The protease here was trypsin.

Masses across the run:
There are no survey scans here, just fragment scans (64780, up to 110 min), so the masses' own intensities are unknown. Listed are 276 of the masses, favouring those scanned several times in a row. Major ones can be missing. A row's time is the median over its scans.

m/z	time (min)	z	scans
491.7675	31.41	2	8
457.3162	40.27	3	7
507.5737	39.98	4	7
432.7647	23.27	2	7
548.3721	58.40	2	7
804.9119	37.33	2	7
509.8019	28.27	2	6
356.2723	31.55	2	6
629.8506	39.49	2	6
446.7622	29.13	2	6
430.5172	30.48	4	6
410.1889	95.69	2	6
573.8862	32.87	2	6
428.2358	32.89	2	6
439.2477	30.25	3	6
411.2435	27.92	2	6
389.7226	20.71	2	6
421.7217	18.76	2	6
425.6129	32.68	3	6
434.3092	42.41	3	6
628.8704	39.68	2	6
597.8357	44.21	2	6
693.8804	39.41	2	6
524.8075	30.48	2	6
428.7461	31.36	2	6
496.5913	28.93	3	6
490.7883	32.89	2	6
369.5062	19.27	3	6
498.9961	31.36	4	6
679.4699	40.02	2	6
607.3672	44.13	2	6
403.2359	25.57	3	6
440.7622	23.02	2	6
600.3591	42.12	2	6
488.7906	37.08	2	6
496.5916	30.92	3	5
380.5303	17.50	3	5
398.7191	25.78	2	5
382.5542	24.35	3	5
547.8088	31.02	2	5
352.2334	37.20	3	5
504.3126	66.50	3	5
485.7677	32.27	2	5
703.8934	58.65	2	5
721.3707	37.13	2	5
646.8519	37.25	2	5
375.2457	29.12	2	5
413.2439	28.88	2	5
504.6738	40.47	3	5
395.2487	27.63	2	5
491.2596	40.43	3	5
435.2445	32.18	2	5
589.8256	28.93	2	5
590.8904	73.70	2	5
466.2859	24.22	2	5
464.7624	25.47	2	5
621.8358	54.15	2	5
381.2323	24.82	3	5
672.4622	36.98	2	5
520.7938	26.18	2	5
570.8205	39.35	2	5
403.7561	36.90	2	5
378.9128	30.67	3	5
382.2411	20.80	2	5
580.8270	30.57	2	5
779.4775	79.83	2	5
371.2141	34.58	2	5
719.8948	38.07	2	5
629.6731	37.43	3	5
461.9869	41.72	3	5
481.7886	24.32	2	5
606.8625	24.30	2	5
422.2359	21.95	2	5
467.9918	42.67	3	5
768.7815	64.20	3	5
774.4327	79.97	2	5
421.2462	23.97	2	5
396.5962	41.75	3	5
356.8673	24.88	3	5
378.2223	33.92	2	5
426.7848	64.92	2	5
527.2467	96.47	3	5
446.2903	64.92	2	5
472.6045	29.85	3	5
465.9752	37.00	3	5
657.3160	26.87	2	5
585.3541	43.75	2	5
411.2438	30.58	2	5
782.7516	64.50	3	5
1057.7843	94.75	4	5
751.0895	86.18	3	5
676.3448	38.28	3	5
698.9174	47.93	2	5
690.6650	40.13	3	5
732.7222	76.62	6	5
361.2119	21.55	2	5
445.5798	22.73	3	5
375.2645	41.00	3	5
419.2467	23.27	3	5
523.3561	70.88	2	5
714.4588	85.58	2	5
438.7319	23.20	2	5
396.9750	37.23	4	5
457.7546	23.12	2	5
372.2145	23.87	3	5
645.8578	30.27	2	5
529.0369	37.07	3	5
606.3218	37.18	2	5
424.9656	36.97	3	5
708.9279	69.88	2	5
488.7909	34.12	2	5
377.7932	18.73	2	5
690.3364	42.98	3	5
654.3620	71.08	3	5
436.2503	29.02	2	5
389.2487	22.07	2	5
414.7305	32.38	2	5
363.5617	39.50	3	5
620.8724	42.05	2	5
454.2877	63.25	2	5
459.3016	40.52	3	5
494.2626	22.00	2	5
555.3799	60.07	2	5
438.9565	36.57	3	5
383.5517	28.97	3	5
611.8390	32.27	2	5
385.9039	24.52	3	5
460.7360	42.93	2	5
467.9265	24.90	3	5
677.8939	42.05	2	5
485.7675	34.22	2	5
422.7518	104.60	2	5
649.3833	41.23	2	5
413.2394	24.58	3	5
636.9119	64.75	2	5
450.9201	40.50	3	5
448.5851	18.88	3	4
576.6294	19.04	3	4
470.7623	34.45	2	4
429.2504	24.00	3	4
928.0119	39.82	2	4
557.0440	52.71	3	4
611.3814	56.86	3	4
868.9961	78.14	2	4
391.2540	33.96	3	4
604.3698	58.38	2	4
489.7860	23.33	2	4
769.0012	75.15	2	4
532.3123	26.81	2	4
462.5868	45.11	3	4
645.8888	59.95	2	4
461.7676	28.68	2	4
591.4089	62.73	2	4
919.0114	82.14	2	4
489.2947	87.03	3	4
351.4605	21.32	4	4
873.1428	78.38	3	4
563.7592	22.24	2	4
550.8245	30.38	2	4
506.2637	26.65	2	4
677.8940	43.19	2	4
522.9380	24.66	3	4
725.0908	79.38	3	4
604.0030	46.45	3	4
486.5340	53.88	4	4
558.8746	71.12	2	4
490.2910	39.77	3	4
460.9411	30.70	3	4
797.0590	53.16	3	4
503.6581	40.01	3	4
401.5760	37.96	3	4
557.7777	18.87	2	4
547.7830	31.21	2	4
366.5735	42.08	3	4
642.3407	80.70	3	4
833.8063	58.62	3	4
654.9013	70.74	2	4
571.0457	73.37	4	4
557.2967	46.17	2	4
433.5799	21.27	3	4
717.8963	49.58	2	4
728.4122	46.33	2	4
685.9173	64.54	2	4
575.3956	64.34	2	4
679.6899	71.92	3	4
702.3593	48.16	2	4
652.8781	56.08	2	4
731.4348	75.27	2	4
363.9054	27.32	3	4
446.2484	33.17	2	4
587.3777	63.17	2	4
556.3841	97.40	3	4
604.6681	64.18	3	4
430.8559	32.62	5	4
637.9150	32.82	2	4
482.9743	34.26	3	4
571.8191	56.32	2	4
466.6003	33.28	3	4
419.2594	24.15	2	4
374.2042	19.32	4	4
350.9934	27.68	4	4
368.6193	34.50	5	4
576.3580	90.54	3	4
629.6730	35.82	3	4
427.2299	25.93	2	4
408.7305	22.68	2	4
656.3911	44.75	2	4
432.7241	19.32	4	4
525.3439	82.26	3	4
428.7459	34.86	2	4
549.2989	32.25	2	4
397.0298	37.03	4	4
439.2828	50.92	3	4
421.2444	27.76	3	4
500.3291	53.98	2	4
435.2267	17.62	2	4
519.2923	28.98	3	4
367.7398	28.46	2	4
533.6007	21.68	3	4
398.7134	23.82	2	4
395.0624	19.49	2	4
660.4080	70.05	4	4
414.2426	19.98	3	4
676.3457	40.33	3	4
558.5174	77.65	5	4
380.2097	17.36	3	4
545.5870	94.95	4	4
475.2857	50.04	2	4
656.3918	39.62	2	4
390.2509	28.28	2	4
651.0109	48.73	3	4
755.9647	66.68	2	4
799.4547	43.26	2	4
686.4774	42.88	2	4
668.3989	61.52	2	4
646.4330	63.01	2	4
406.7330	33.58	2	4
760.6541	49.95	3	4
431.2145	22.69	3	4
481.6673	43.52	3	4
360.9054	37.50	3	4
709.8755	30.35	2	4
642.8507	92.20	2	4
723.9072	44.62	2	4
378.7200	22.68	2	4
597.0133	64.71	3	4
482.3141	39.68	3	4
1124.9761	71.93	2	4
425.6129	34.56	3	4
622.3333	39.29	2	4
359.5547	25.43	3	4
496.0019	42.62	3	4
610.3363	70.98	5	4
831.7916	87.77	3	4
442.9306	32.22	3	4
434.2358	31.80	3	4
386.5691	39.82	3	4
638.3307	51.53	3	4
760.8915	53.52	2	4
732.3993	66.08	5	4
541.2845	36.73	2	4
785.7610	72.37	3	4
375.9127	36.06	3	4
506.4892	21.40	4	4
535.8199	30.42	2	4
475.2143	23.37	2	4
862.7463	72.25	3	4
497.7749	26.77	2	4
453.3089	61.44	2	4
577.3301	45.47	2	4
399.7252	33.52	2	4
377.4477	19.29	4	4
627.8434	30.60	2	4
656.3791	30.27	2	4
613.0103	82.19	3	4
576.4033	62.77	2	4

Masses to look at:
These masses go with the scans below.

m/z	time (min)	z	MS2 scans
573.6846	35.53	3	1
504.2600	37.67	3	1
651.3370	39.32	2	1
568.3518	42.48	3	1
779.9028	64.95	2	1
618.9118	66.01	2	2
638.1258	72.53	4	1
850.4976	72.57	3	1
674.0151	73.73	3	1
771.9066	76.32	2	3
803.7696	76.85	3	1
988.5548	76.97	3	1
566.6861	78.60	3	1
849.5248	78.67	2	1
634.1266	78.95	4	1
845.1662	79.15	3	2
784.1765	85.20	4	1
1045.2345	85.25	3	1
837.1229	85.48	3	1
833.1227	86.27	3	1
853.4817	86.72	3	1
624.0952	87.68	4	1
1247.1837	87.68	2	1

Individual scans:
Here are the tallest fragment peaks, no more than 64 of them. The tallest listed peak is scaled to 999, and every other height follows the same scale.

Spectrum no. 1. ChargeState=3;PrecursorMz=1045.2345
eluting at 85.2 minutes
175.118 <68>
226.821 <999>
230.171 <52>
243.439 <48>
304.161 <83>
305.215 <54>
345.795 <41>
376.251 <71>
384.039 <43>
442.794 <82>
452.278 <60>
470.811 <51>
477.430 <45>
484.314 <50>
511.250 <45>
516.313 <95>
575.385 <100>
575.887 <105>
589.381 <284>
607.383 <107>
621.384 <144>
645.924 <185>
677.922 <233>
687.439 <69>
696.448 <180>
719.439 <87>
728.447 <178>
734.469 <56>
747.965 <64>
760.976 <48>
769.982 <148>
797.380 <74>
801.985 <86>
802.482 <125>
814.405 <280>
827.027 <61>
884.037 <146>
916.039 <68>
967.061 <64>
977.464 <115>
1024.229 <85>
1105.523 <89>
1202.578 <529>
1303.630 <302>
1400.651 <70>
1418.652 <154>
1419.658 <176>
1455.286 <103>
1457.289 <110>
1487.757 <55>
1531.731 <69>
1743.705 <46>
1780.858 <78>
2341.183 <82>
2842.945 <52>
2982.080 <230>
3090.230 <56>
Fragment annotation: 175.118 (y1 +R); 304.161 (y2 +E); 814.405 (y8); 977.464 (y9 +Y); 1105.523 (y11 +GA); 1202.578 (y12 +P); 1303.630 (y13 +T); 1418.652 (y14 +D); 1531.731 (y15 +I); 452.278 (b1 +[+304.2071]-F); 442.794 (b2^2 +K[+304.2071]); 516.313 (b3^2 +M[+15.9949]); 621.384 (b5^2 +PI); 677.922 (b6^2 +I); 728.447 (b7^2 +T); 801.985 (b8^2 +F); 916.039 (b10^2 +ID); 797.380 (y8-17); 1400.651 (y14-18); 719.439 (b7-18^2); 511.250 (internal PGVGAE); 305.215 (whole tag); 802.482 (b8^2 iso1); 1419.658 (y14 iso1)
Sequence: [+304.2071]-FK[+304.2071]M[+15.9949]PIITFIDTPGAYPGVGAEER (near certain, 99%)

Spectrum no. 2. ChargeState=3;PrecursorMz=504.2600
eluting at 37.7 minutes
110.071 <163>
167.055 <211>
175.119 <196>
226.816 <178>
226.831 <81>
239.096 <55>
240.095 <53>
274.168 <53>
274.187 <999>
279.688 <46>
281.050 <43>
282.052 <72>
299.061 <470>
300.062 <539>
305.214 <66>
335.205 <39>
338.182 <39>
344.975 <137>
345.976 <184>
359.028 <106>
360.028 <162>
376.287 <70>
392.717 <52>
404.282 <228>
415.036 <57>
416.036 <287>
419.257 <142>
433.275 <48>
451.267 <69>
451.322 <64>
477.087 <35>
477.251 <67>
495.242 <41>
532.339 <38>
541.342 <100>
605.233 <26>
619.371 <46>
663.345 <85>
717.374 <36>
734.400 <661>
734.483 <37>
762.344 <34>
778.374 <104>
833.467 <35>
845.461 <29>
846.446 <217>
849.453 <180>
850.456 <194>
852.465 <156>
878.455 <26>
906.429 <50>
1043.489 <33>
Fragment annotation: 175.119 (y1 +R); 338.182 (y2 +Y); 451.267 (y3 +L); 404.282 (b1 +[+304.2071]-V); 541.342 (b2 +H); 335.205 (b3^2 +Q); 392.717 (b4^2 +D); 663.345 (y5-64); 778.374 (y6-64); 906.429 (y7-64); 1043.489 (y8-64); 376.287 (a1); 110.071 (Imm-H); 305.214 (whole tag)
Sequence: [+304.2071]-VHQDM[+15.9949]ELYR (very likely, 90%)

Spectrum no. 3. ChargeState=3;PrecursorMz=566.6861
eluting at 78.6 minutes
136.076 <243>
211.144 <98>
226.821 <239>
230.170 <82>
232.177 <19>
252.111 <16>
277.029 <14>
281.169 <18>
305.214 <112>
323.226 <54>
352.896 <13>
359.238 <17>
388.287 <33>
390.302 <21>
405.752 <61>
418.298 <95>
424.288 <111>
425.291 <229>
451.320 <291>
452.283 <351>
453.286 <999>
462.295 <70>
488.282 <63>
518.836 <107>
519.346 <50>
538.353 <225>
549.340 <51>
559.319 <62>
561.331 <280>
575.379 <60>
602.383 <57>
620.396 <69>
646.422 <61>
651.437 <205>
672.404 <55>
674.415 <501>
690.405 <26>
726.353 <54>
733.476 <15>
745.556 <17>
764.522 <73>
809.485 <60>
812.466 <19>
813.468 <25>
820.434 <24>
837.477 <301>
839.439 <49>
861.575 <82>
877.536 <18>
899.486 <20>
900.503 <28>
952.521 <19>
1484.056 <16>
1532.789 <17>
Fragment annotation: 451.320 (y1 +K[+304.2071]); 538.353 (y2 +S); 651.437 (y3 +L); 764.522 (y4 +L); 861.575 (y5 +P); 561.331 (b3 +[+304.2071]-QGA); 674.415 (b4 +L); 837.477 (b5 +Y); 462.295 (a2); 646.422 (a4); 809.485 (a5); 136.076 (Imm-Y); 305.214 (whole tag)
Sequence: [+304.2071]-QGALYPLLSK[+304.2071] (near certain, 99%)
Apparently also in the isolation window: [+304.2071]-TLTLSGM[+15.9949]LAEAIR [z=3] - 359.238 (y3); 488.282 (y4); 519.346 (b2); 559.319 (y5); 620.396 (b3); 672.404 (y6); 733.476 (b4); 877.536 (b6)

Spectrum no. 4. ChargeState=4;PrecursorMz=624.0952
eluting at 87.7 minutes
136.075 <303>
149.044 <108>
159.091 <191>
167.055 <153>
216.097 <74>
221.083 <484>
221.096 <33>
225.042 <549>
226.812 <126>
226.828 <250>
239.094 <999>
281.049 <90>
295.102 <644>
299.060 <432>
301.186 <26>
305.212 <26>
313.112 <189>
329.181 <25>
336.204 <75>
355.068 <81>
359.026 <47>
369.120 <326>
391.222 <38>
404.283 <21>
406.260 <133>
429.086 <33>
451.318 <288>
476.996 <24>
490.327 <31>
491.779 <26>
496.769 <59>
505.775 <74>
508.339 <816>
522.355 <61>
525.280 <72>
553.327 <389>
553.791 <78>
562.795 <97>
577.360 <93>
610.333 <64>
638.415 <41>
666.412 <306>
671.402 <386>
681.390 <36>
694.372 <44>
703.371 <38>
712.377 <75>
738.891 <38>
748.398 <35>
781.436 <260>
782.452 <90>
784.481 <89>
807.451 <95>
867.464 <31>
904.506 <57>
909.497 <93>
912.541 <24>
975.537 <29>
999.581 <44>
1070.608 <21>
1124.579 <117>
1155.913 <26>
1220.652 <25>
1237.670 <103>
Fragment annotation: 451.318 (y1 +K[+304.2071]); 508.339 (y2 +G); 671.402 (y3 +Y); 336.204 (y3^2); 784.481 (y4 +L); 912.541 (y6 +GA); 999.581 (y7 +S); 1070.608 (y8 +A); 406.260 (b1 +[+304.2071]-T); 553.327 (b2 +F); 666.412 (b3 +L); 781.436 (b4 +D); 909.497 (b5 +Q); 1124.579 (b8 +TGG); 1237.670 (b9 +L); 490.327 (y2-18); 491.779 (y7-17^2); 1220.652 (b9-17); 638.415 (a3); 216.097 (internal TGG); 329.181 (internal TGGL); 136.075 (Imm-Y); 159.091 (Imm-W); 305.212 (whole tag)
Sequence: [+304.2071]-TFLDQTGGLWASGALYGK[+304.2071] (near certain, 99%)

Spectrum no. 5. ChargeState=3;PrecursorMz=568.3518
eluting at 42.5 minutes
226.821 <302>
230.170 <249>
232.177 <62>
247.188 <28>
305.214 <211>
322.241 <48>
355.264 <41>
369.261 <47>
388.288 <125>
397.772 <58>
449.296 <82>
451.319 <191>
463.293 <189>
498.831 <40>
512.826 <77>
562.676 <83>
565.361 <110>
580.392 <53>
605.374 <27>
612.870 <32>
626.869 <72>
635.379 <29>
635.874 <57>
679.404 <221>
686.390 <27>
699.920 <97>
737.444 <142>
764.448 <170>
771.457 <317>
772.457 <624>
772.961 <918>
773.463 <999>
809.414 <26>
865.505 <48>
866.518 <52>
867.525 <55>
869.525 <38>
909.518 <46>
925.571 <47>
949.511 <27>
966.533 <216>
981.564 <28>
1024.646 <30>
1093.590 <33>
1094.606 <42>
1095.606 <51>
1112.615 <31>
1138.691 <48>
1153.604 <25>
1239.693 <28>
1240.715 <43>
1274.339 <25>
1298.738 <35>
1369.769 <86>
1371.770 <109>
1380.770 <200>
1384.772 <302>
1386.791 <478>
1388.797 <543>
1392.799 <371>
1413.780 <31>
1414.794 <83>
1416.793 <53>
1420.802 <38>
Fragment annotation: 451.319 (y1 +K[+304.2071]); 565.361 (y2 +N); 679.404 (y3 +N); 909.518 (y5 +MV); 966.533 (y6 +G); 369.261 (b1^2 +[+304.2071]-K[+304.2071]); 397.772 (b2^2 +G); 925.571 (b3 +M); 463.293 (b3^2); 1024.646 (b4 +V); 512.826 (b4^2); 1138.691 (b5 +N); 626.869 (b6^2 +N); 949.511 (y6-17); 562.676 (precursor-17^3); 305.214 (whole tag)
Sequence: [+304.2071]-K[+304.2071]GMVNNK[+304.2071] (near certain, 99%)

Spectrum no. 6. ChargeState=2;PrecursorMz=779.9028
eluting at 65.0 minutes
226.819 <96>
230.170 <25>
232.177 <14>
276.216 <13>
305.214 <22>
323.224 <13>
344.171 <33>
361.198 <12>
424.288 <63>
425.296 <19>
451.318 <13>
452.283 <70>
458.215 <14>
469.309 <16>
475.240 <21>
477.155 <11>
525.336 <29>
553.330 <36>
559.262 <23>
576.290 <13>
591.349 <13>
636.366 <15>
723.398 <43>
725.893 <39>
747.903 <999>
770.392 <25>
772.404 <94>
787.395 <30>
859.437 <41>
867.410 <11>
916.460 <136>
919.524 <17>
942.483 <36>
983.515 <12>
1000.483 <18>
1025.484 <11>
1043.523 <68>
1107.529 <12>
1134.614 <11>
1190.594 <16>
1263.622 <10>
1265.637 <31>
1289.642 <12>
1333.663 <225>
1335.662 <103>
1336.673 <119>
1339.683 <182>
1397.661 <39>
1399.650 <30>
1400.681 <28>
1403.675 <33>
Fragment annotation: 361.198 (y2 +WR); 475.240 (y3 +N); 576.290 (y4 +T); 772.404 (y6 +PV); 859.437 (y7 +S); 1107.529 (y9 +TM[+15.9949]); 452.283 (b1 +[+304.2071]-F); 553.330 (b2 +T); 787.395 (b4 +M[+15.9949]S); 983.515 (b6 +PV); 344.171 (y2-17); 458.215 (y3-17); 559.262 (y4-17); 942.483 (y8-64); 1043.523 (y9-64); 636.366 (b3-64); 723.398 (b4-64); 919.524 (b6-64); 1134.614 (b8-64); 424.288 (a1); 525.336 (a2); 747.903 (precursor-64^2); 305.214 (whole tag)
Sequence: [+304.2071]-FTM[+15.9949]SPVTNWR (near certain, 99%)

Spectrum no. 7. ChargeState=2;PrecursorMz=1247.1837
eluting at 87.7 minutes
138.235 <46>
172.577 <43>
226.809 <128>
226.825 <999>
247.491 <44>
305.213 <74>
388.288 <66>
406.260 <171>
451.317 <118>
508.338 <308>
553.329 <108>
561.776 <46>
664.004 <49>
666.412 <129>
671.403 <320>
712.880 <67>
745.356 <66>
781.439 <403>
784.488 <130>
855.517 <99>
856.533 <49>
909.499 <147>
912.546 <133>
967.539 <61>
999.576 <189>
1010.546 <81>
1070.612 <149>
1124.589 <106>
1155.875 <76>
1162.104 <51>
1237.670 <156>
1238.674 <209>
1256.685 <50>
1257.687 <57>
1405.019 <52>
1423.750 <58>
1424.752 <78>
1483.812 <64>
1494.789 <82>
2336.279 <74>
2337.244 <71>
Same neutral mass as scan 4, at another charge and at about the same time. Recurring here: scan 4's b9, y1, y2, y3, y4, y6, y7 and y8.
Fragment annotation: 451.317 (y1 +K[+304.2071]); 508.338 (y2 +G); 671.403 (y3 +Y); 784.488 (y4 +L); 855.517 (y5 +A); 912.546 (y6 +G); 999.576 (y7 +S); 1070.612 (y8 +A); 1256.685 (y9 +W); 1483.812 (y12 +GGL); 406.260 (b1 +[+304.2071]-T); 553.329 (b2 +F); 666.412 (b3 +L); 781.439 (b4 +D); 909.499 (b5 +Q); 1010.546 (b6 +T); 1124.589 (b8 +GG); 1237.670 (b9 +L); 1423.750 (b10 +W); 1494.789 (b11 +A); 1238.674 (precursor-17^2); 305.213 (whole tag); 1257.687 (y9 iso1); 1424.752 (b10 iso1)
Sequence: [+304.2071]-TFLDQTGGLWASGALYGK[+304.2071] (near certain, 99%)

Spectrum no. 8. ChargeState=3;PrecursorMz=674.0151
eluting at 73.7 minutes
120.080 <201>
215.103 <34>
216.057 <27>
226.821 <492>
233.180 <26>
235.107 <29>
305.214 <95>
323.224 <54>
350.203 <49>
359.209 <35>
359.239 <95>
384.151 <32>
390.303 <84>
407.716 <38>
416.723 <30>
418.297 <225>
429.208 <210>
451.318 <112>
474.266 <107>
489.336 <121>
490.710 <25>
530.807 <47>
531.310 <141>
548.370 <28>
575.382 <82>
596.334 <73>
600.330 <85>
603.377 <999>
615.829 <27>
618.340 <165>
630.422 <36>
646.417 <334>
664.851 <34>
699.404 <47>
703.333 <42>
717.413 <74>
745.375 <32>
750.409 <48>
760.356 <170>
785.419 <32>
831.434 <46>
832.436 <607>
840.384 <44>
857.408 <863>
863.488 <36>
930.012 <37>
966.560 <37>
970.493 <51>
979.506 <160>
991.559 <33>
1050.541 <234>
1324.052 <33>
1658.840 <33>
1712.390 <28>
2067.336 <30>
Fragment annotation: 359.239 (y3 +AIR); 474.266 (y4 +D); 703.333 (y6 +ND); 760.356 (y7 +G); 857.408 (y8 +P); 429.208 (y8^2); 970.493 (y9 +I); 531.310 (b2 +[+304.2071]-PE); 618.340 (b3 +S); 717.413 (b4 +V); 832.436 (b5 +D); 979.506 (b6 +F); 1050.541 (b7 +A); 840.384 (y8-17); 600.330 (b3-18); 699.404 (b4-18); 215.103 (internal VD); 384.151 (internal PGND); 120.080 (Imm-F); 305.214 (whole tag)
Sequence: [+304.2071]-PESVDFAIPGNDDAIR (near certain, 99%)

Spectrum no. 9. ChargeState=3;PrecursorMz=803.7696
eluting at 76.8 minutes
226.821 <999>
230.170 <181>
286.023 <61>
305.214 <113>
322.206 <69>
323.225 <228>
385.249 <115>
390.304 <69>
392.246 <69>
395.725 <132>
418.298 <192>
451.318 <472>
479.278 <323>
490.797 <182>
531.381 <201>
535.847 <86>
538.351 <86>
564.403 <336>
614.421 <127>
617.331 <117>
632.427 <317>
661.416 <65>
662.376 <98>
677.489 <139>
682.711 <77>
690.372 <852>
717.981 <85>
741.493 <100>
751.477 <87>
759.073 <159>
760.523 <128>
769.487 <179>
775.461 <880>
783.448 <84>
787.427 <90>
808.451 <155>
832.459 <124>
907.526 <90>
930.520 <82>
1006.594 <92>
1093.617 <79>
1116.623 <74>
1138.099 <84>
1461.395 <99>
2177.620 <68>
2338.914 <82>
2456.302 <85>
Fragment annotation: 451.318 (y1 +K[+304.2071]); 538.351 (y2 +S); 783.448 (y5 +GTS); 930.520 (y6 +F); 661.416 (b4); 808.451 (b5 +M[+15.9949]); 907.526 (b6 +V); 1006.594 (b7 +V); 1093.617 (b8 +S); 305.214 (whole tag)
Sequence: [+304.2071]-GVISM[+15.9949]VVSSANNFGTSSK[+304.2071] (very likely, 90%)

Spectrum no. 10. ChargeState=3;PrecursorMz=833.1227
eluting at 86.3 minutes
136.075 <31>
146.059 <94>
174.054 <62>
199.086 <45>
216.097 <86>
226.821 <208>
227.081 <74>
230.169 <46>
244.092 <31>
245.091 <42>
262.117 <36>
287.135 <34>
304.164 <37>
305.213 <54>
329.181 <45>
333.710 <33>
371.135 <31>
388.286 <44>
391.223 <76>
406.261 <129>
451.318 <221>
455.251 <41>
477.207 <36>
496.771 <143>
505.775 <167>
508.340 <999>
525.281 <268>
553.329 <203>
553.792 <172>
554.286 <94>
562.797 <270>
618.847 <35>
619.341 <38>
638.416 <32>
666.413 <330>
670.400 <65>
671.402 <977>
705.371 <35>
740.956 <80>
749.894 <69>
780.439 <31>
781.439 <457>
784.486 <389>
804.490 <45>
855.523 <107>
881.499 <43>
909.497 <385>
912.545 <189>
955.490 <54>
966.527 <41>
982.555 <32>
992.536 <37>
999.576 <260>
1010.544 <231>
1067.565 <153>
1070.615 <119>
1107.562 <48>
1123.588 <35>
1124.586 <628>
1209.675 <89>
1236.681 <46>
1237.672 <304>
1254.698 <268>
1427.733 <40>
Against scan 7, this peptide measures about 3.99 Da heavier. Recurring here: that scan's y1, y2, y3, y4, y5, y6, y7 and y8. Moved by the same mass: that scan's b10 to 1427.733.
Fragment annotation: 451.318 (y1 +K[+304.2071]); 508.340 (y2 +G); 671.402 (y3 +Y); 784.486 (y4 +L); 855.523 (y5 +A); 912.545 (y6 +G); 999.576 (y7 +S); 1070.615 (y8 +A); 406.261 (b1 +[+304.2071]-T); 553.329 (b2 +F); 666.413 (b3 +L); 781.439 (b4 +D); 909.497 (b5 +Q); 1010.544 (b6 +T); 1067.565 (b7 +G); 1124.586 (b8 +G); 1237.672 (b9 +L); 1427.733 (b10 +W[+3.9949]); 982.555 (y7-17); 992.536 (b6-18); 1107.562 (b8-17); 638.416 (a3); 881.499 (a5); 1209.675 (a9); 216.097 (internal TGG); 244.092 (internal DQ); 262.117 (internal W[+3.9949]A); 287.135 (internal QTG); 304.164 (internal LW[+3.9949]); 329.181 (internal TGGL); 136.075 (Imm-Y); 305.213 (whole tag)
Sequence: [+304.2071]-TFLDQTGGLW[+3.9949]ASGALYGK[+304.2071] (very likely, 90%)

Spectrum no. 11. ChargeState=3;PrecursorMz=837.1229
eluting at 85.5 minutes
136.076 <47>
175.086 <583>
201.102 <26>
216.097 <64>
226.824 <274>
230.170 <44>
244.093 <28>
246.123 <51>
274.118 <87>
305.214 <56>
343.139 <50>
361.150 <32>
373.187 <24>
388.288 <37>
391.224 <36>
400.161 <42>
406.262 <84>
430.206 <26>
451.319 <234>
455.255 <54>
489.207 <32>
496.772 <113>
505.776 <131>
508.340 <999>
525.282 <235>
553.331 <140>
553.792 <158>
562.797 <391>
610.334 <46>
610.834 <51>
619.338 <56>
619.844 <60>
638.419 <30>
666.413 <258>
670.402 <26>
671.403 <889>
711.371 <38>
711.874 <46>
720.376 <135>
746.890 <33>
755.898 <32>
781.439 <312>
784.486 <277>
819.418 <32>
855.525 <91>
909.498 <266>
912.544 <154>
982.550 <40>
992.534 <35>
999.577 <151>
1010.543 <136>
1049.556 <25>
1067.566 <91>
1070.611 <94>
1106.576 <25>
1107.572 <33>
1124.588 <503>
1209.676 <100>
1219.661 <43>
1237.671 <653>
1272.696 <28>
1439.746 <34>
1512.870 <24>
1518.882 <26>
Against scan 7, this peptide measures about 15.99 Da heavier. Shared peaks include that scan's y1, y2, y3, y4, y5, y6, y7 and y8. Shifted by that mass: scan 7's b10 to 1439.746, y9 to 1272.696.
Fragment annotation: 451.319 (y1 +K[+304.2071]); 508.340 (y2 +G); 671.403 (y3 +Y); 784.486 (y4 +L); 855.525 (y5 +A); 912.544 (y6 +G); 999.577 (y7 +S); 1070.611 (y8 +A); 1272.696 (y9 +W[+15.9949]); 406.262 (b1 +[+304.2071]-T); 553.331 (b2 +F); 666.413 (b3 +L); 781.439 (b4 +D); 909.498 (b5 +Q); 1010.543 (b6 +T); 1067.566 (b7 +G); 1124.588 (b8 +G); 1237.671 (b9 +L); 1439.746 (b10 +W[+15.9949]); 982.550 (y7-17); 992.534 (b6-18); 1049.556 (b7-18); 1106.576 (b8-18); 1107.572 (b8-17); 1219.661 (b9-18); 638.419 (a3); 1209.676 (a9); 216.097 (internal TGG); 244.093 (internal DQ); 246.123 (internal W[+15.9949]A-28); 274.118 (internal W[+15.9949]A); 343.139 (internal W[+15.9949]AS-18); 361.150 (internal W[+15.9949]AS); 373.187 (internal GLW[+15.9949]); 430.206 (internal GGLW[+15.9949]); 136.076 (Imm-Y); 305.214 (whole tag)
Sequence: [+304.2071]-TFLDQTGGLW[+15.9949]ASGALYGK[+304.2071] (very likely, 90%)

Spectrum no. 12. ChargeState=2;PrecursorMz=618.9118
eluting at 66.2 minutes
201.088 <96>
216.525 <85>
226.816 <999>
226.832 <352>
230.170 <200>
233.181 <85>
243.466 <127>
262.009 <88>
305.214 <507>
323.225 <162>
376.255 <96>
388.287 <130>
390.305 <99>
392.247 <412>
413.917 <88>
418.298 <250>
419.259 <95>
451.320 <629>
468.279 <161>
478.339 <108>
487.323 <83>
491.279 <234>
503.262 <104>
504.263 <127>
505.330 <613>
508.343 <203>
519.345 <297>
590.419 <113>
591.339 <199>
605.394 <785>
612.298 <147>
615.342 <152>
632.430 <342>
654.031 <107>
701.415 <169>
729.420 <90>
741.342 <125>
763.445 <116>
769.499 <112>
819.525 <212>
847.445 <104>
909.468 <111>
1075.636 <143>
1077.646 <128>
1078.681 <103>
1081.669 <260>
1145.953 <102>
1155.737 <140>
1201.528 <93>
Fragment annotation: -
Sequence: unknown

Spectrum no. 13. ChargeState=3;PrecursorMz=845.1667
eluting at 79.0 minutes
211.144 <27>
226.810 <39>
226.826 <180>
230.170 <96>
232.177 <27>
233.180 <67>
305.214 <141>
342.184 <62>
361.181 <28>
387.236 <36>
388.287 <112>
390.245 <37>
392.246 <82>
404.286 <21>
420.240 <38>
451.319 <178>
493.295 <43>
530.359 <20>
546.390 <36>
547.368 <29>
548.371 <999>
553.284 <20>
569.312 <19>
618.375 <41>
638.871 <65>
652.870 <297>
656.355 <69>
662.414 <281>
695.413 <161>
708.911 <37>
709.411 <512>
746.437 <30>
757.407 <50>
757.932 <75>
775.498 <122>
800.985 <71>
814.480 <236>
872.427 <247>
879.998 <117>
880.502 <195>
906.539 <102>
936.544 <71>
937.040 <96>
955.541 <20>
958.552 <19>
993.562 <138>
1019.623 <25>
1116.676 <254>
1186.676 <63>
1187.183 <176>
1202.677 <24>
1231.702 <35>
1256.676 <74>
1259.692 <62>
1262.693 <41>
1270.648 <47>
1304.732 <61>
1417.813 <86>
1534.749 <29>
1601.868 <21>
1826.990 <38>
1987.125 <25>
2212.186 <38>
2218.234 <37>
Fragment annotation: 451.319 (y1 +K[+304.2071]); 548.371 (y2 +P); 662.414 (y3 +N); 775.498 (y4 +I); 906.539 (y5 +M); 1019.623 (y6 +L); 1116.676 (y7 +P); 392.246 (b1 +[+304.2071]-S); 493.295 (b2 +T); 656.355 (b3 +Y); 757.407 (b4 +T); 872.427 (b5 +D); 1304.732 (b6 +K[+304.2071]); 652.870 (b6^2); 1417.813 (b7 +L); 709.411 (b7^2); 757.932 (b8^2 +P); 814.480 (b9^2 +L); 879.998 (b10^2 +M); 936.544 (b11^2 +I); 993.562 (b12^2 +N); 530.359 (y2-18); 211.144 (internal LP); 342.184 (internal PLM); 546.390 (internal K[+304.2071]L); 569.312 (internal PLMIN); 305.214 (whole tag); 880.502 (b10^2 iso1); 937.040 (b11^2 iso1)
Sequence: [+304.2071]-STYTDK[+304.2071]LPLMINPK[+304.2071] (near certain, 99%)

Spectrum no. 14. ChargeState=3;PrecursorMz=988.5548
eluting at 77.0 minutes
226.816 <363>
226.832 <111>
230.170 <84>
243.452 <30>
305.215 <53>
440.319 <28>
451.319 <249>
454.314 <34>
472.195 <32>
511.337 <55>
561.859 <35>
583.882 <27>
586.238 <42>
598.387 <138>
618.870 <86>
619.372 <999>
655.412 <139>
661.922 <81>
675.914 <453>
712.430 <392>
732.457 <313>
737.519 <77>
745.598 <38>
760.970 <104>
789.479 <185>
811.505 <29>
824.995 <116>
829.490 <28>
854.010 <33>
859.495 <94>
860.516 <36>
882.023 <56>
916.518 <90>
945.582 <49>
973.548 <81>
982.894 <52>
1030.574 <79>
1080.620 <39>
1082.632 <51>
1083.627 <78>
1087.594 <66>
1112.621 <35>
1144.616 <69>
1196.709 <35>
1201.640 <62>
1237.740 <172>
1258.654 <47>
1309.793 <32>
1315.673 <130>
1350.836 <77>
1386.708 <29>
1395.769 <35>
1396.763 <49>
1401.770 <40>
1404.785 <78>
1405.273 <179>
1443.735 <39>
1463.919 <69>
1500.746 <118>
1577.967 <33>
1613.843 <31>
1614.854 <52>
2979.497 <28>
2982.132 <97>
Fragment annotation: 451.319 (y1 +K[+304.2071]); 598.387 (y2 +F); 655.412 (y3 +G); 712.430 (y4 +G); 859.495 (y5 +F); 916.518 (y6 +G); 973.548 (y7 +G); 1030.574 (y8 +G); 1087.594 (y9 +G); 1144.616 (y10 +G); 1201.640 (y11 +G); 1258.654 (y12 +G); 1315.673 (y13 +G); 1386.708 (y14 +A); 1443.735 (y15 +G); 1500.746 (y16 +G); 1613.843 (y17 +L); 737.519 (b1 +[+304.2071]-K[+304.2071]); 454.314 (b3^2 +GL); 511.337 (b4^2 +N); 561.859 (b5^2 +T); 1237.740 (b6 +D); 619.372 (b6^2); 1350.836 (b7 +I); 675.914 (b7^2); 1463.919 (b8 +L); 732.457 (b8^2); 760.970 (b9^2 +G); 1577.967 (b10 +G); 789.479 (b10^2); 824.995 (b11^2 +A); 882.023 (b13^2 +GG); 982.894 (precursor-17^3); 305.215 (whole tag); 1614.854 (y17 iso1)
Sequence: [+304.2071]-K[+304.2071]GLNTDILGGAGGGGGGGGFGGFK[+304.2071] (near certain, 99%)

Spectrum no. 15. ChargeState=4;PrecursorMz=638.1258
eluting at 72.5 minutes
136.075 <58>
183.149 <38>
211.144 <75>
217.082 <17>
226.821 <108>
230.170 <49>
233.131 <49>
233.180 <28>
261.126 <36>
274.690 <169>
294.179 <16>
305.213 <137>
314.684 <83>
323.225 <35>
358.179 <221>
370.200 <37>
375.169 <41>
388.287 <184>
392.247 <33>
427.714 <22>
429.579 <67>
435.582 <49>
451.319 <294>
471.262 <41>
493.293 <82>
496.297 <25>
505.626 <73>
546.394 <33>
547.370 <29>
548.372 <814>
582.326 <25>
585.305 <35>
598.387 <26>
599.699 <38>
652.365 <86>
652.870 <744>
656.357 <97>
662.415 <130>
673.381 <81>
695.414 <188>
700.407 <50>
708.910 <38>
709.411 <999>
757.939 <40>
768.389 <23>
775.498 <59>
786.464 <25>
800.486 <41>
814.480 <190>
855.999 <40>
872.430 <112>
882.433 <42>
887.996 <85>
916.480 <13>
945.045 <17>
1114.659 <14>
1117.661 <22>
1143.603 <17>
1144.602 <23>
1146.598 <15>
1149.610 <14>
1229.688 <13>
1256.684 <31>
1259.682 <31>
Relative to scan 13, the neutral mass is about 16.00 Da heavier. The peaks in common include scan 13's b6^2, b7^2, b8^2, b9^2, y1, y2, y3 and y4. Shifted by that mass, divided by the ion's charge: scan 13's b10^2 to 887.996.
Fragment annotation: 451.319 (y1 +K[+304.2071]); 548.372 (y2 +P); 274.690 (y2^2); 662.415 (y3 +N); 775.498 (y4 +I); 392.247 (b1 +[+304.2071]-S); 493.293 (b2 +T); 656.357 (b3 +Y); 872.430 (b5 +TD); 652.870 (b6^2 +K[+304.2071]); 709.411 (b7^2 +L); 757.939 (b8^2 +P); 814.480 (b9^2 +L); 887.996 (b10^2 +M[+15.9949]); 700.407 (b7-18^2); 183.149 (internal LP-28); 211.144 (internal LP); 217.082 (internal TD); 233.131 (internal LM[+15.9949]-28); 261.126 (internal LM[+15.9949]); 358.179 (internal PLM[+15.9949]); 375.169 (internal M[+15.9949]IN); 471.262 (internal LPLM[+15.9949]); 546.394 (internal K[+304.2071]L); 585.305 (internal PLM[+15.9949]IN); 136.075 (Imm-Y); 305.213 (whole tag)
Sequence: [+304.2071]-STYTDK[+304.2071]LPLM[+15.9949]INPK[+304.2071] (near certain, 99%)

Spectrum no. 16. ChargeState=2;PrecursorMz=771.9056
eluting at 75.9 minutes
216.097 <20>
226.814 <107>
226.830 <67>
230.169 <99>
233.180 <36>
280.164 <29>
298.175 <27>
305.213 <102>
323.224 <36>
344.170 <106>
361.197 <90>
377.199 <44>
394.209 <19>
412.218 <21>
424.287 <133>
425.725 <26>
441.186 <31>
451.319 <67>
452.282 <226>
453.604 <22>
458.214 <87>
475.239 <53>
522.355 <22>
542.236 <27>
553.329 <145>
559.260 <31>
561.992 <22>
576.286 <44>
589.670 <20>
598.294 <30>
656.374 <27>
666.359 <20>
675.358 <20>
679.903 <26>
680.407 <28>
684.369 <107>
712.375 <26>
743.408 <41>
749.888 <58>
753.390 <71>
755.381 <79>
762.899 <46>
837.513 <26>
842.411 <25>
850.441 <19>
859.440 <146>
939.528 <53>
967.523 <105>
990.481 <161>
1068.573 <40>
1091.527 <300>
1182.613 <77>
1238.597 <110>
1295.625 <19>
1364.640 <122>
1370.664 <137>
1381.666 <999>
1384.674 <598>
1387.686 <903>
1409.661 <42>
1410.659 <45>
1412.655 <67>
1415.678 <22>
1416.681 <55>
Against scan 6, the neutral mass is about 15.99 Da lighter. The peaks in common include that scan's b1, b2, y2, y3, y4 and y7. Moved by the same mass: that scan's b6 to 967.523, y9 to 1091.527.
Fragment annotation: 361.197 (y2 +WR); 475.239 (y3 +N); 576.286 (y4 +T); 675.358 (y5 +V); 859.440 (y7 +SP); 990.481 (y8 +M); 1091.527 (y9 +T); 452.282 (b1 +[+304.2071]-F); 553.329 (b2 +T); 684.369 (b3 +M); 967.523 (b6 +SPV); 1068.573 (b7 +T); 1182.613 (b8 +N); 344.170 (y2-17); 458.214 (y3-17); 559.260 (y4-17); 755.381 (y6-17); 842.411 (y7-17); 666.359 (b3-18); 753.390 (b4-18); 850.441 (b5-18); 424.287 (a1); 656.374 (a3); 939.528 (a6); 762.899 (precursor-18^2); 280.164 (internal PVT-18); 298.175 (internal PVT); 412.218 (internal PVTN); 598.294 (internal PVTNW); 305.213 (whole tag)
Sequence: [+304.2071]-FTMSPVTNWR (near certain, 99%)

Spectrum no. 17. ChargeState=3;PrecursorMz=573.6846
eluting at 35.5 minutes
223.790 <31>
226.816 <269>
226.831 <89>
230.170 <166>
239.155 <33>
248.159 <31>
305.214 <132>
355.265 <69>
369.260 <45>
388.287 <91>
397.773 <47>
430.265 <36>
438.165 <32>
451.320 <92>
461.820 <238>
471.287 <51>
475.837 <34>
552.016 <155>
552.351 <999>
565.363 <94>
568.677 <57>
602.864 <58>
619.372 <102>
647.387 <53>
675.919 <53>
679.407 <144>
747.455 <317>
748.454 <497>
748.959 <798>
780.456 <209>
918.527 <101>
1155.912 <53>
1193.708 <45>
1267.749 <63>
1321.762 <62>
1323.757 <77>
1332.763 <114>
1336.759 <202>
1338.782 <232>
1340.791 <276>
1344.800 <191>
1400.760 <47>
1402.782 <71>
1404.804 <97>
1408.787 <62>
Relative to scan 5, this peptide measures about 16.00 Da heavier. The peaks in common include that scan's b1^2, b2^2, y1, y2 and y3. Moved by the same mass, divided by the ion's charge: that scan's b3^2 to 471.287.
Fragment annotation: 451.320 (y1 +K[+304.2071]); 565.363 (y2 +N); 679.407 (y3 +N); 369.260 (b1^2 +[+304.2071]-K[+304.2071]); 397.773 (b2^2 +G); 471.287 (b3^2 +M[+15.9949]); 918.527 (y6-64); 552.351 (precursor-64^3); 305.214 (whole tag)
Sequence: [+304.2071]-K[+304.2071]GM[+15.9949]VNNK[+304.2071] (very likely, 90%)

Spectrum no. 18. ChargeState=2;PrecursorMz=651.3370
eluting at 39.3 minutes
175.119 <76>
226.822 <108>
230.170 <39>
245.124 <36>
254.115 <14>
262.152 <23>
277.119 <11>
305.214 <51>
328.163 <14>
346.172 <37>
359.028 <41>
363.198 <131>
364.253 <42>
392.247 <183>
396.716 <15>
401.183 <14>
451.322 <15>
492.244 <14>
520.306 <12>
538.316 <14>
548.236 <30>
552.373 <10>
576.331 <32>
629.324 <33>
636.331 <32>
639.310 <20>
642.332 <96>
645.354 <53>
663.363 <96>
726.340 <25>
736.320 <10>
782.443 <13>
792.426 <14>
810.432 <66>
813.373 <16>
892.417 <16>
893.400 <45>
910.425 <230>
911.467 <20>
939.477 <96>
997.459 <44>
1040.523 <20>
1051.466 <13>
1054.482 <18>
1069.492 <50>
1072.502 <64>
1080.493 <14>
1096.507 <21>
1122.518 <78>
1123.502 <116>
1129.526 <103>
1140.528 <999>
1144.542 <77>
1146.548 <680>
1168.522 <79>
Fragment annotation: 175.119 (y1 +R); 262.152 (y2 +S); 363.198 (y3 +T); 492.244 (y4 +E); 639.310 (y5 +F); 726.340 (y6 +S); 813.373 (y7 +S); 910.425 (y8 +P); 392.247 (b1 +[+304.2071]-S); 576.331 (b3 +PS); 663.363 (b4 +S); 810.432 (b5 +F); 939.477 (b6 +E); 1040.523 (b7 +T); 245.124 (y2-17); 346.172 (y3-17); 892.417 (y8-18); 893.400 (y8-17); 645.354 (b4-18); 792.426 (b5-18); 364.253 (a1); 642.332 (precursor-18^2); 548.236 (internal PSSFE); 305.214 (whole tag)
Sequence: [+304.2071]-SPSSFETSR (near certain, 99%)

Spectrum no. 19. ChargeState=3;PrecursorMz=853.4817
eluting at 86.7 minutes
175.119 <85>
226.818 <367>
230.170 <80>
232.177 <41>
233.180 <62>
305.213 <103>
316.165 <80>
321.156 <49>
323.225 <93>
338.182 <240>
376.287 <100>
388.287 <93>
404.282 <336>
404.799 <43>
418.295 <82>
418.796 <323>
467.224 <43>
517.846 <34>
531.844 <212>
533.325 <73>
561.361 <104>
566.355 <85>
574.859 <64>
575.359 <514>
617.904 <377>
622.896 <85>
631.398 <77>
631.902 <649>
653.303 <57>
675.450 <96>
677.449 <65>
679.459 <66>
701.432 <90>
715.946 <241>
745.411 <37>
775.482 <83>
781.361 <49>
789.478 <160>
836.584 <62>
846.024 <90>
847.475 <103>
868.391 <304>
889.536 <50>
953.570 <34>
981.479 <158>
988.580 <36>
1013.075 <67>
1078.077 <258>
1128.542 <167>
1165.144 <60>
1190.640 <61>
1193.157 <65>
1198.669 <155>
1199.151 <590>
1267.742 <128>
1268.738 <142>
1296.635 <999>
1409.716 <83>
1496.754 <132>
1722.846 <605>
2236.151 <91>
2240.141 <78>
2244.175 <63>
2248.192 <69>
Fragment annotation: 175.119 (y1 +R); 338.182 (y2 +Y); 467.224 (y3 +E); 653.303 (y4 +W); 781.361 (y5 +Q); 868.391 (y6 +S); 981.479 (y7 +I); 1128.542 (y8 +F); 1296.635 (y10 +PA); 1409.716 (y11 +L); 1496.754 (y12 +S); 1722.846 (y14 +PE); 1078.077 (y15^2 +K[+304.2071]); 404.282 (b1 +[+304.2071]-V); 836.584 (b2 +K[+304.2071]); 418.796 (b2^2); 531.844 (b4^2 +PE); 575.359 (b5^2 +S); 631.902 (b6^2 +L); 715.946 (b8^2 +PA); 789.478 (b9^2 +F); 846.024 (b10^2 +I); 889.536 (b11^2 +S); 953.570 (b12^2 +Q); 321.156 (y2-17); 566.355 (b5-18^2); 622.896 (b6-18^2); 376.287 (a1); 847.475 (precursor-18^3); 316.165 (internal PAF); 305.213 (whole tag)
Sequence: [+304.2071]-VK[+304.2071]PESLPAFISQWEYR (near certain, 99%)

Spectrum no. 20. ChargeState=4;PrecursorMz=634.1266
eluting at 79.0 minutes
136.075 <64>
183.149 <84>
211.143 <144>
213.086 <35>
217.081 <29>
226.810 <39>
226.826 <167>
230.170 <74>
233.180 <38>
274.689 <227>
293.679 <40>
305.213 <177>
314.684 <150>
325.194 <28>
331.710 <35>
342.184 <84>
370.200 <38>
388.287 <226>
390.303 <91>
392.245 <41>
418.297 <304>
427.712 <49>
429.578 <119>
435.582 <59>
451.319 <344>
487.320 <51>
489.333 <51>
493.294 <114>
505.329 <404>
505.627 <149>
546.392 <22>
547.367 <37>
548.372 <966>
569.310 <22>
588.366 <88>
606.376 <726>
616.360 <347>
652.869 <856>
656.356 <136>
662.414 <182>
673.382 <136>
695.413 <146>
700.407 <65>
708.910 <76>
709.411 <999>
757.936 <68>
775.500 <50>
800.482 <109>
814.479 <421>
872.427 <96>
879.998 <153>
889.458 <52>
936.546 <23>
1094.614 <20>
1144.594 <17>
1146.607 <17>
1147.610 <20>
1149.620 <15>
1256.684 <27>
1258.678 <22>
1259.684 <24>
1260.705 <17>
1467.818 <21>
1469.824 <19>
The same neutral mass as scan 13, at another charge and at about the same time. Shared peaks include that scan's b8^2, b9^2, b10^2, b11^2, y1, y2, y3 and y4.
Fragment annotation: 451.319 (y1 +K[+304.2071]); 548.372 (y2 +P); 274.689 (y2^2); 662.414 (y3 +N); 331.710 (y3^2); 775.500 (y4 +I); 392.245 (b1 +[+304.2071]-S); 493.294 (b2 +T); 656.356 (b3 +Y); 872.427 (b5 +TD); 652.869 (b6^2 +K[+304.2071]); 709.411 (b7^2 +L); 757.936 (b8^2 +P); 814.479 (b9^2 +L); 879.998 (b10^2 +M); 936.546 (b11^2 +I); 700.407 (b7-18^2); 183.149 (internal LP-28); 211.143 (internal LP); 217.081 (internal TD); 342.184 (internal PLM); 546.392 (internal K[+304.2071]L); 569.310 (internal PLMIN); 136.075 (Imm-Y); 305.213 (whole tag)
Sequence: [+304.2071]-STYTDK[+304.2071]LPLMINPK[+304.2071] (near certain, 99%)

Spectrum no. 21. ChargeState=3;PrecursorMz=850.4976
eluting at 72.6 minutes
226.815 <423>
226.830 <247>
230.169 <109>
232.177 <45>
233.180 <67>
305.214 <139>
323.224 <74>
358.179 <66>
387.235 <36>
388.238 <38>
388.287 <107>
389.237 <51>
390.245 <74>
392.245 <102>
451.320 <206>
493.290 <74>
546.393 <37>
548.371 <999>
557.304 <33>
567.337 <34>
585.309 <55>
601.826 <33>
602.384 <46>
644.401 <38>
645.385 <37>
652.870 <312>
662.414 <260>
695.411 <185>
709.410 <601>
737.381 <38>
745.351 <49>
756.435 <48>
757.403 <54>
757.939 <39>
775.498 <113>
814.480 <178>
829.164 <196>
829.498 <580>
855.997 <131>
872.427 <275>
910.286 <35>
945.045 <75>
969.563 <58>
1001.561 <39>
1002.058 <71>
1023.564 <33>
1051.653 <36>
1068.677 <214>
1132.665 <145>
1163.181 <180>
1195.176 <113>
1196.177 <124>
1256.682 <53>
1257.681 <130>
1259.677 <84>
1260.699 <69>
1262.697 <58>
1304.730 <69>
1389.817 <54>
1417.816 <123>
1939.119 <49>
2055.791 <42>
Same neutral mass as scan 15, at another charge and at about the same time. Shared peaks include that scan's b6^2, b7^2, b8^2, b9^2, y1, y2, y3 and y4.
Fragment annotation: 451.320 (y1 +K[+304.2071]); 548.371 (y2 +P); 662.414 (y3 +N); 775.498 (y4 +I); 1132.665 (y7 +PLM[+15.9949]); 392.245 (b1 +[+304.2071]-S); 493.290 (b2 +T); 757.403 (b4 +YT); 872.427 (b5 +D); 1304.730 (b6 +K[+304.2071]); 652.870 (b6^2); 1417.816 (b7 +L); 709.410 (b7^2); 757.939 (b8^2 +P); 814.480 (b9^2 +L); 1001.561 (b12^2 +M[+15.9949]IN); 644.401 (y3-18); 645.385 (y3-17); 1068.677 (y7-64); 1389.817 (a7); 829.164 (precursor-64^3); 358.179 (internal PLM[+15.9949]); 546.393 (internal K[+304.2071]L); 585.309 (internal PLM[+15.9949]IN); 305.214 (whole tag); 1002.058 (b12^2 iso1)
Sequence: [+304.2071]-STYTDK[+304.2071]LPLM[+15.9949]INPK[+304.2071] (near certain, 99%)

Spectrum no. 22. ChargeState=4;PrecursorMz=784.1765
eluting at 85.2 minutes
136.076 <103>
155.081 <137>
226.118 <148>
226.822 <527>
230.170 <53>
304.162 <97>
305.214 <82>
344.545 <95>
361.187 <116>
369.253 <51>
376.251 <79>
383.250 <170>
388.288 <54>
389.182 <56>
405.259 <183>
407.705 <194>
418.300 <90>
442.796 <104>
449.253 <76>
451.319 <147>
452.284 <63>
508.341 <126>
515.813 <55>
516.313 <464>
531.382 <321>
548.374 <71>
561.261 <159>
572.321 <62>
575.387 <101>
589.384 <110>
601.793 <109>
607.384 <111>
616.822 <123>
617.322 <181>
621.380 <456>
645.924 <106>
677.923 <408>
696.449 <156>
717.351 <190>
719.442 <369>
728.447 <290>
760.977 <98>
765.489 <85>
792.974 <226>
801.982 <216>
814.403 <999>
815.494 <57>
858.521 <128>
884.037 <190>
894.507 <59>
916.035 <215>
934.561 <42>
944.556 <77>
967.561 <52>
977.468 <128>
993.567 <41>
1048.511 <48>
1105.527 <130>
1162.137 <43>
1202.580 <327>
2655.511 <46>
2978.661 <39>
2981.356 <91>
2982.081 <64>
The same neutral mass as scan 1, in a different charge state and at about the same time. The peaks in common include that scan's b7^2, b8^2, b10^2, y2, y8, y9, y11 and y12.
Fragment annotation: 304.162 (y2 +ER); 561.261 (y5 +GAE); 717.351 (y7 +GV); 814.403 (y8 +P); 407.705 (y8^2); 977.468 (y9 +Y); 1048.511 (y10 +A); 1105.527 (y11 +G); 1202.580 (y12 +P); 601.793 (y12^2); 452.284 (b1 +[+304.2071]-F); 442.796 (b2^2 +K[+304.2071]); 516.313 (b3^2 +M[+15.9949]); 621.380 (b5^2 +PI); 677.923 (b6^2 +I); 728.447 (b7^2 +T); 801.982 (b8^2 +F); 858.521 (b9^2 +I); 916.035 (b10^2 +D); 719.442 (b7-18^2); 792.974 (b8-18^2); 155.081 (internal PG); 226.118 (internal PGA); 389.182 (internal PGAY); 136.076 (Imm-Y); 305.214 (whole tag)
Sequence: [+304.2071]-FK[+304.2071]M[+15.9949]PIITFIDTPGAYPGVGAEER (near certain, 99%)

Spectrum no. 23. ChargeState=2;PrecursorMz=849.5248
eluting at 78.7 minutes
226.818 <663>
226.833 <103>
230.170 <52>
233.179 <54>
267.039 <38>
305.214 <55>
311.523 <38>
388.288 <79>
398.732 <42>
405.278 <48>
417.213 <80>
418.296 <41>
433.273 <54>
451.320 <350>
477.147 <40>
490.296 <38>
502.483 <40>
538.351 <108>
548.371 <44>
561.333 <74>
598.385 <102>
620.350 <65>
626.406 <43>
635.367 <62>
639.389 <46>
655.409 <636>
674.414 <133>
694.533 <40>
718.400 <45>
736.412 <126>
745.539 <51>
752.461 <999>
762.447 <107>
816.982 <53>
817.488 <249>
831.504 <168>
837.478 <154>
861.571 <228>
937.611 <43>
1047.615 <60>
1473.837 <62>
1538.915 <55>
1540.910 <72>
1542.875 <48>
The same neutral mass as scan 3, at another charge and at about the same time. Recurring here: that scan's b3, b4, b5, y1, y2 and y5.
Fragment annotation: 451.320 (y1 +K[+304.2071]); 538.351 (y2 +S); 861.571 (y5 +PLL); 433.273 (b1 +[+304.2071]-Q); 490.296 (b2 +G); 561.333 (b3 +A); 674.414 (b4 +L); 837.478 (b5 +Y); 1047.615 (b7 +PL); 405.278 (a1); 305.214 (whole tag)
Sequence: [+304.2071]-QGALYPLLSK[+304.2071] (near certain, 99%)

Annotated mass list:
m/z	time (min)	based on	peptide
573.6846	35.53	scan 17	[+304.2071]-K[+304.2071]GM[+15.9949]VNNK[+304.2071]
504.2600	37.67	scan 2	[+304.2071]-VHQDM[+15.9949]ELYR
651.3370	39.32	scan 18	[+304.2071]-SPSSFETSR
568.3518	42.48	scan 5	[+304.2071]-K[+304.2071]GMVNNK[+304.2071]
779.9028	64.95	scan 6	[+304.2071]-FTM[+15.9949]SPVTNWR
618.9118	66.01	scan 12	unknown
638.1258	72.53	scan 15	[+304.2071]-STYTDK[+304.2071]LPLM[+15.9949]INPK[+304.2071]
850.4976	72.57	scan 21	[+304.2071]-STYTDK[+304.2071]LPLM[+15.9949]INPK[+304.2071]
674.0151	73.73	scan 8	[+304.2071]-PESVDFAIPGNDDAIR
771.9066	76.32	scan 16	[+304.2071]-FTMSPVTNWR
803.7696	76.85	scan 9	[+304.2071]-GVISM[+15.9949]VVSSANNFGTSSK[+304.2071]
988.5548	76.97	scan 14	[+304.2071]-K[+304.2071]GLNTDILGGAGGGGGGGGFGGFK[+304.2071]
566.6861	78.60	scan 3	[+304.2071]-QGALYPLLSK[+304.2071]
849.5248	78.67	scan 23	[+304.2071]-QGALYPLLSK[+304.2071]
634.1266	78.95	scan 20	[+304.2071]-STYTDK[+304.2071]LPLMINPK[+304.2071]
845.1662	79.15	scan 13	[+304.2071]-STYTDK[+304.2071]LPLMINPK[+304.2071]
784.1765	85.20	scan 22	[+304.2071]-FK[+304.2071]M[+15.9949]PIITFIDTPGAYPGVGAEER
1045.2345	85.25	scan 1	[+304.2071]-FK[+304.2071]M[+15.9949]PIITFIDTPGAYPGVGAEER
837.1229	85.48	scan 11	[+304.2071]-TFLDQTGGLW[+15.9949]ASGALYGK[+304.2071]
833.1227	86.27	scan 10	[+304.2071]-TFLDQTGGLW[+3.9949]ASGALYGK[+304.2071]
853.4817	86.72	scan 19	[+304.2071]-VK[+304.2071]PESLPAFISQWEYR
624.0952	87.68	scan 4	[+304.2071]-TFLDQTGGLWASGALYGK[+304.2071]
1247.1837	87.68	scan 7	[+304.2071]-TFLDQTGGLWASGALYGK[+304.2071]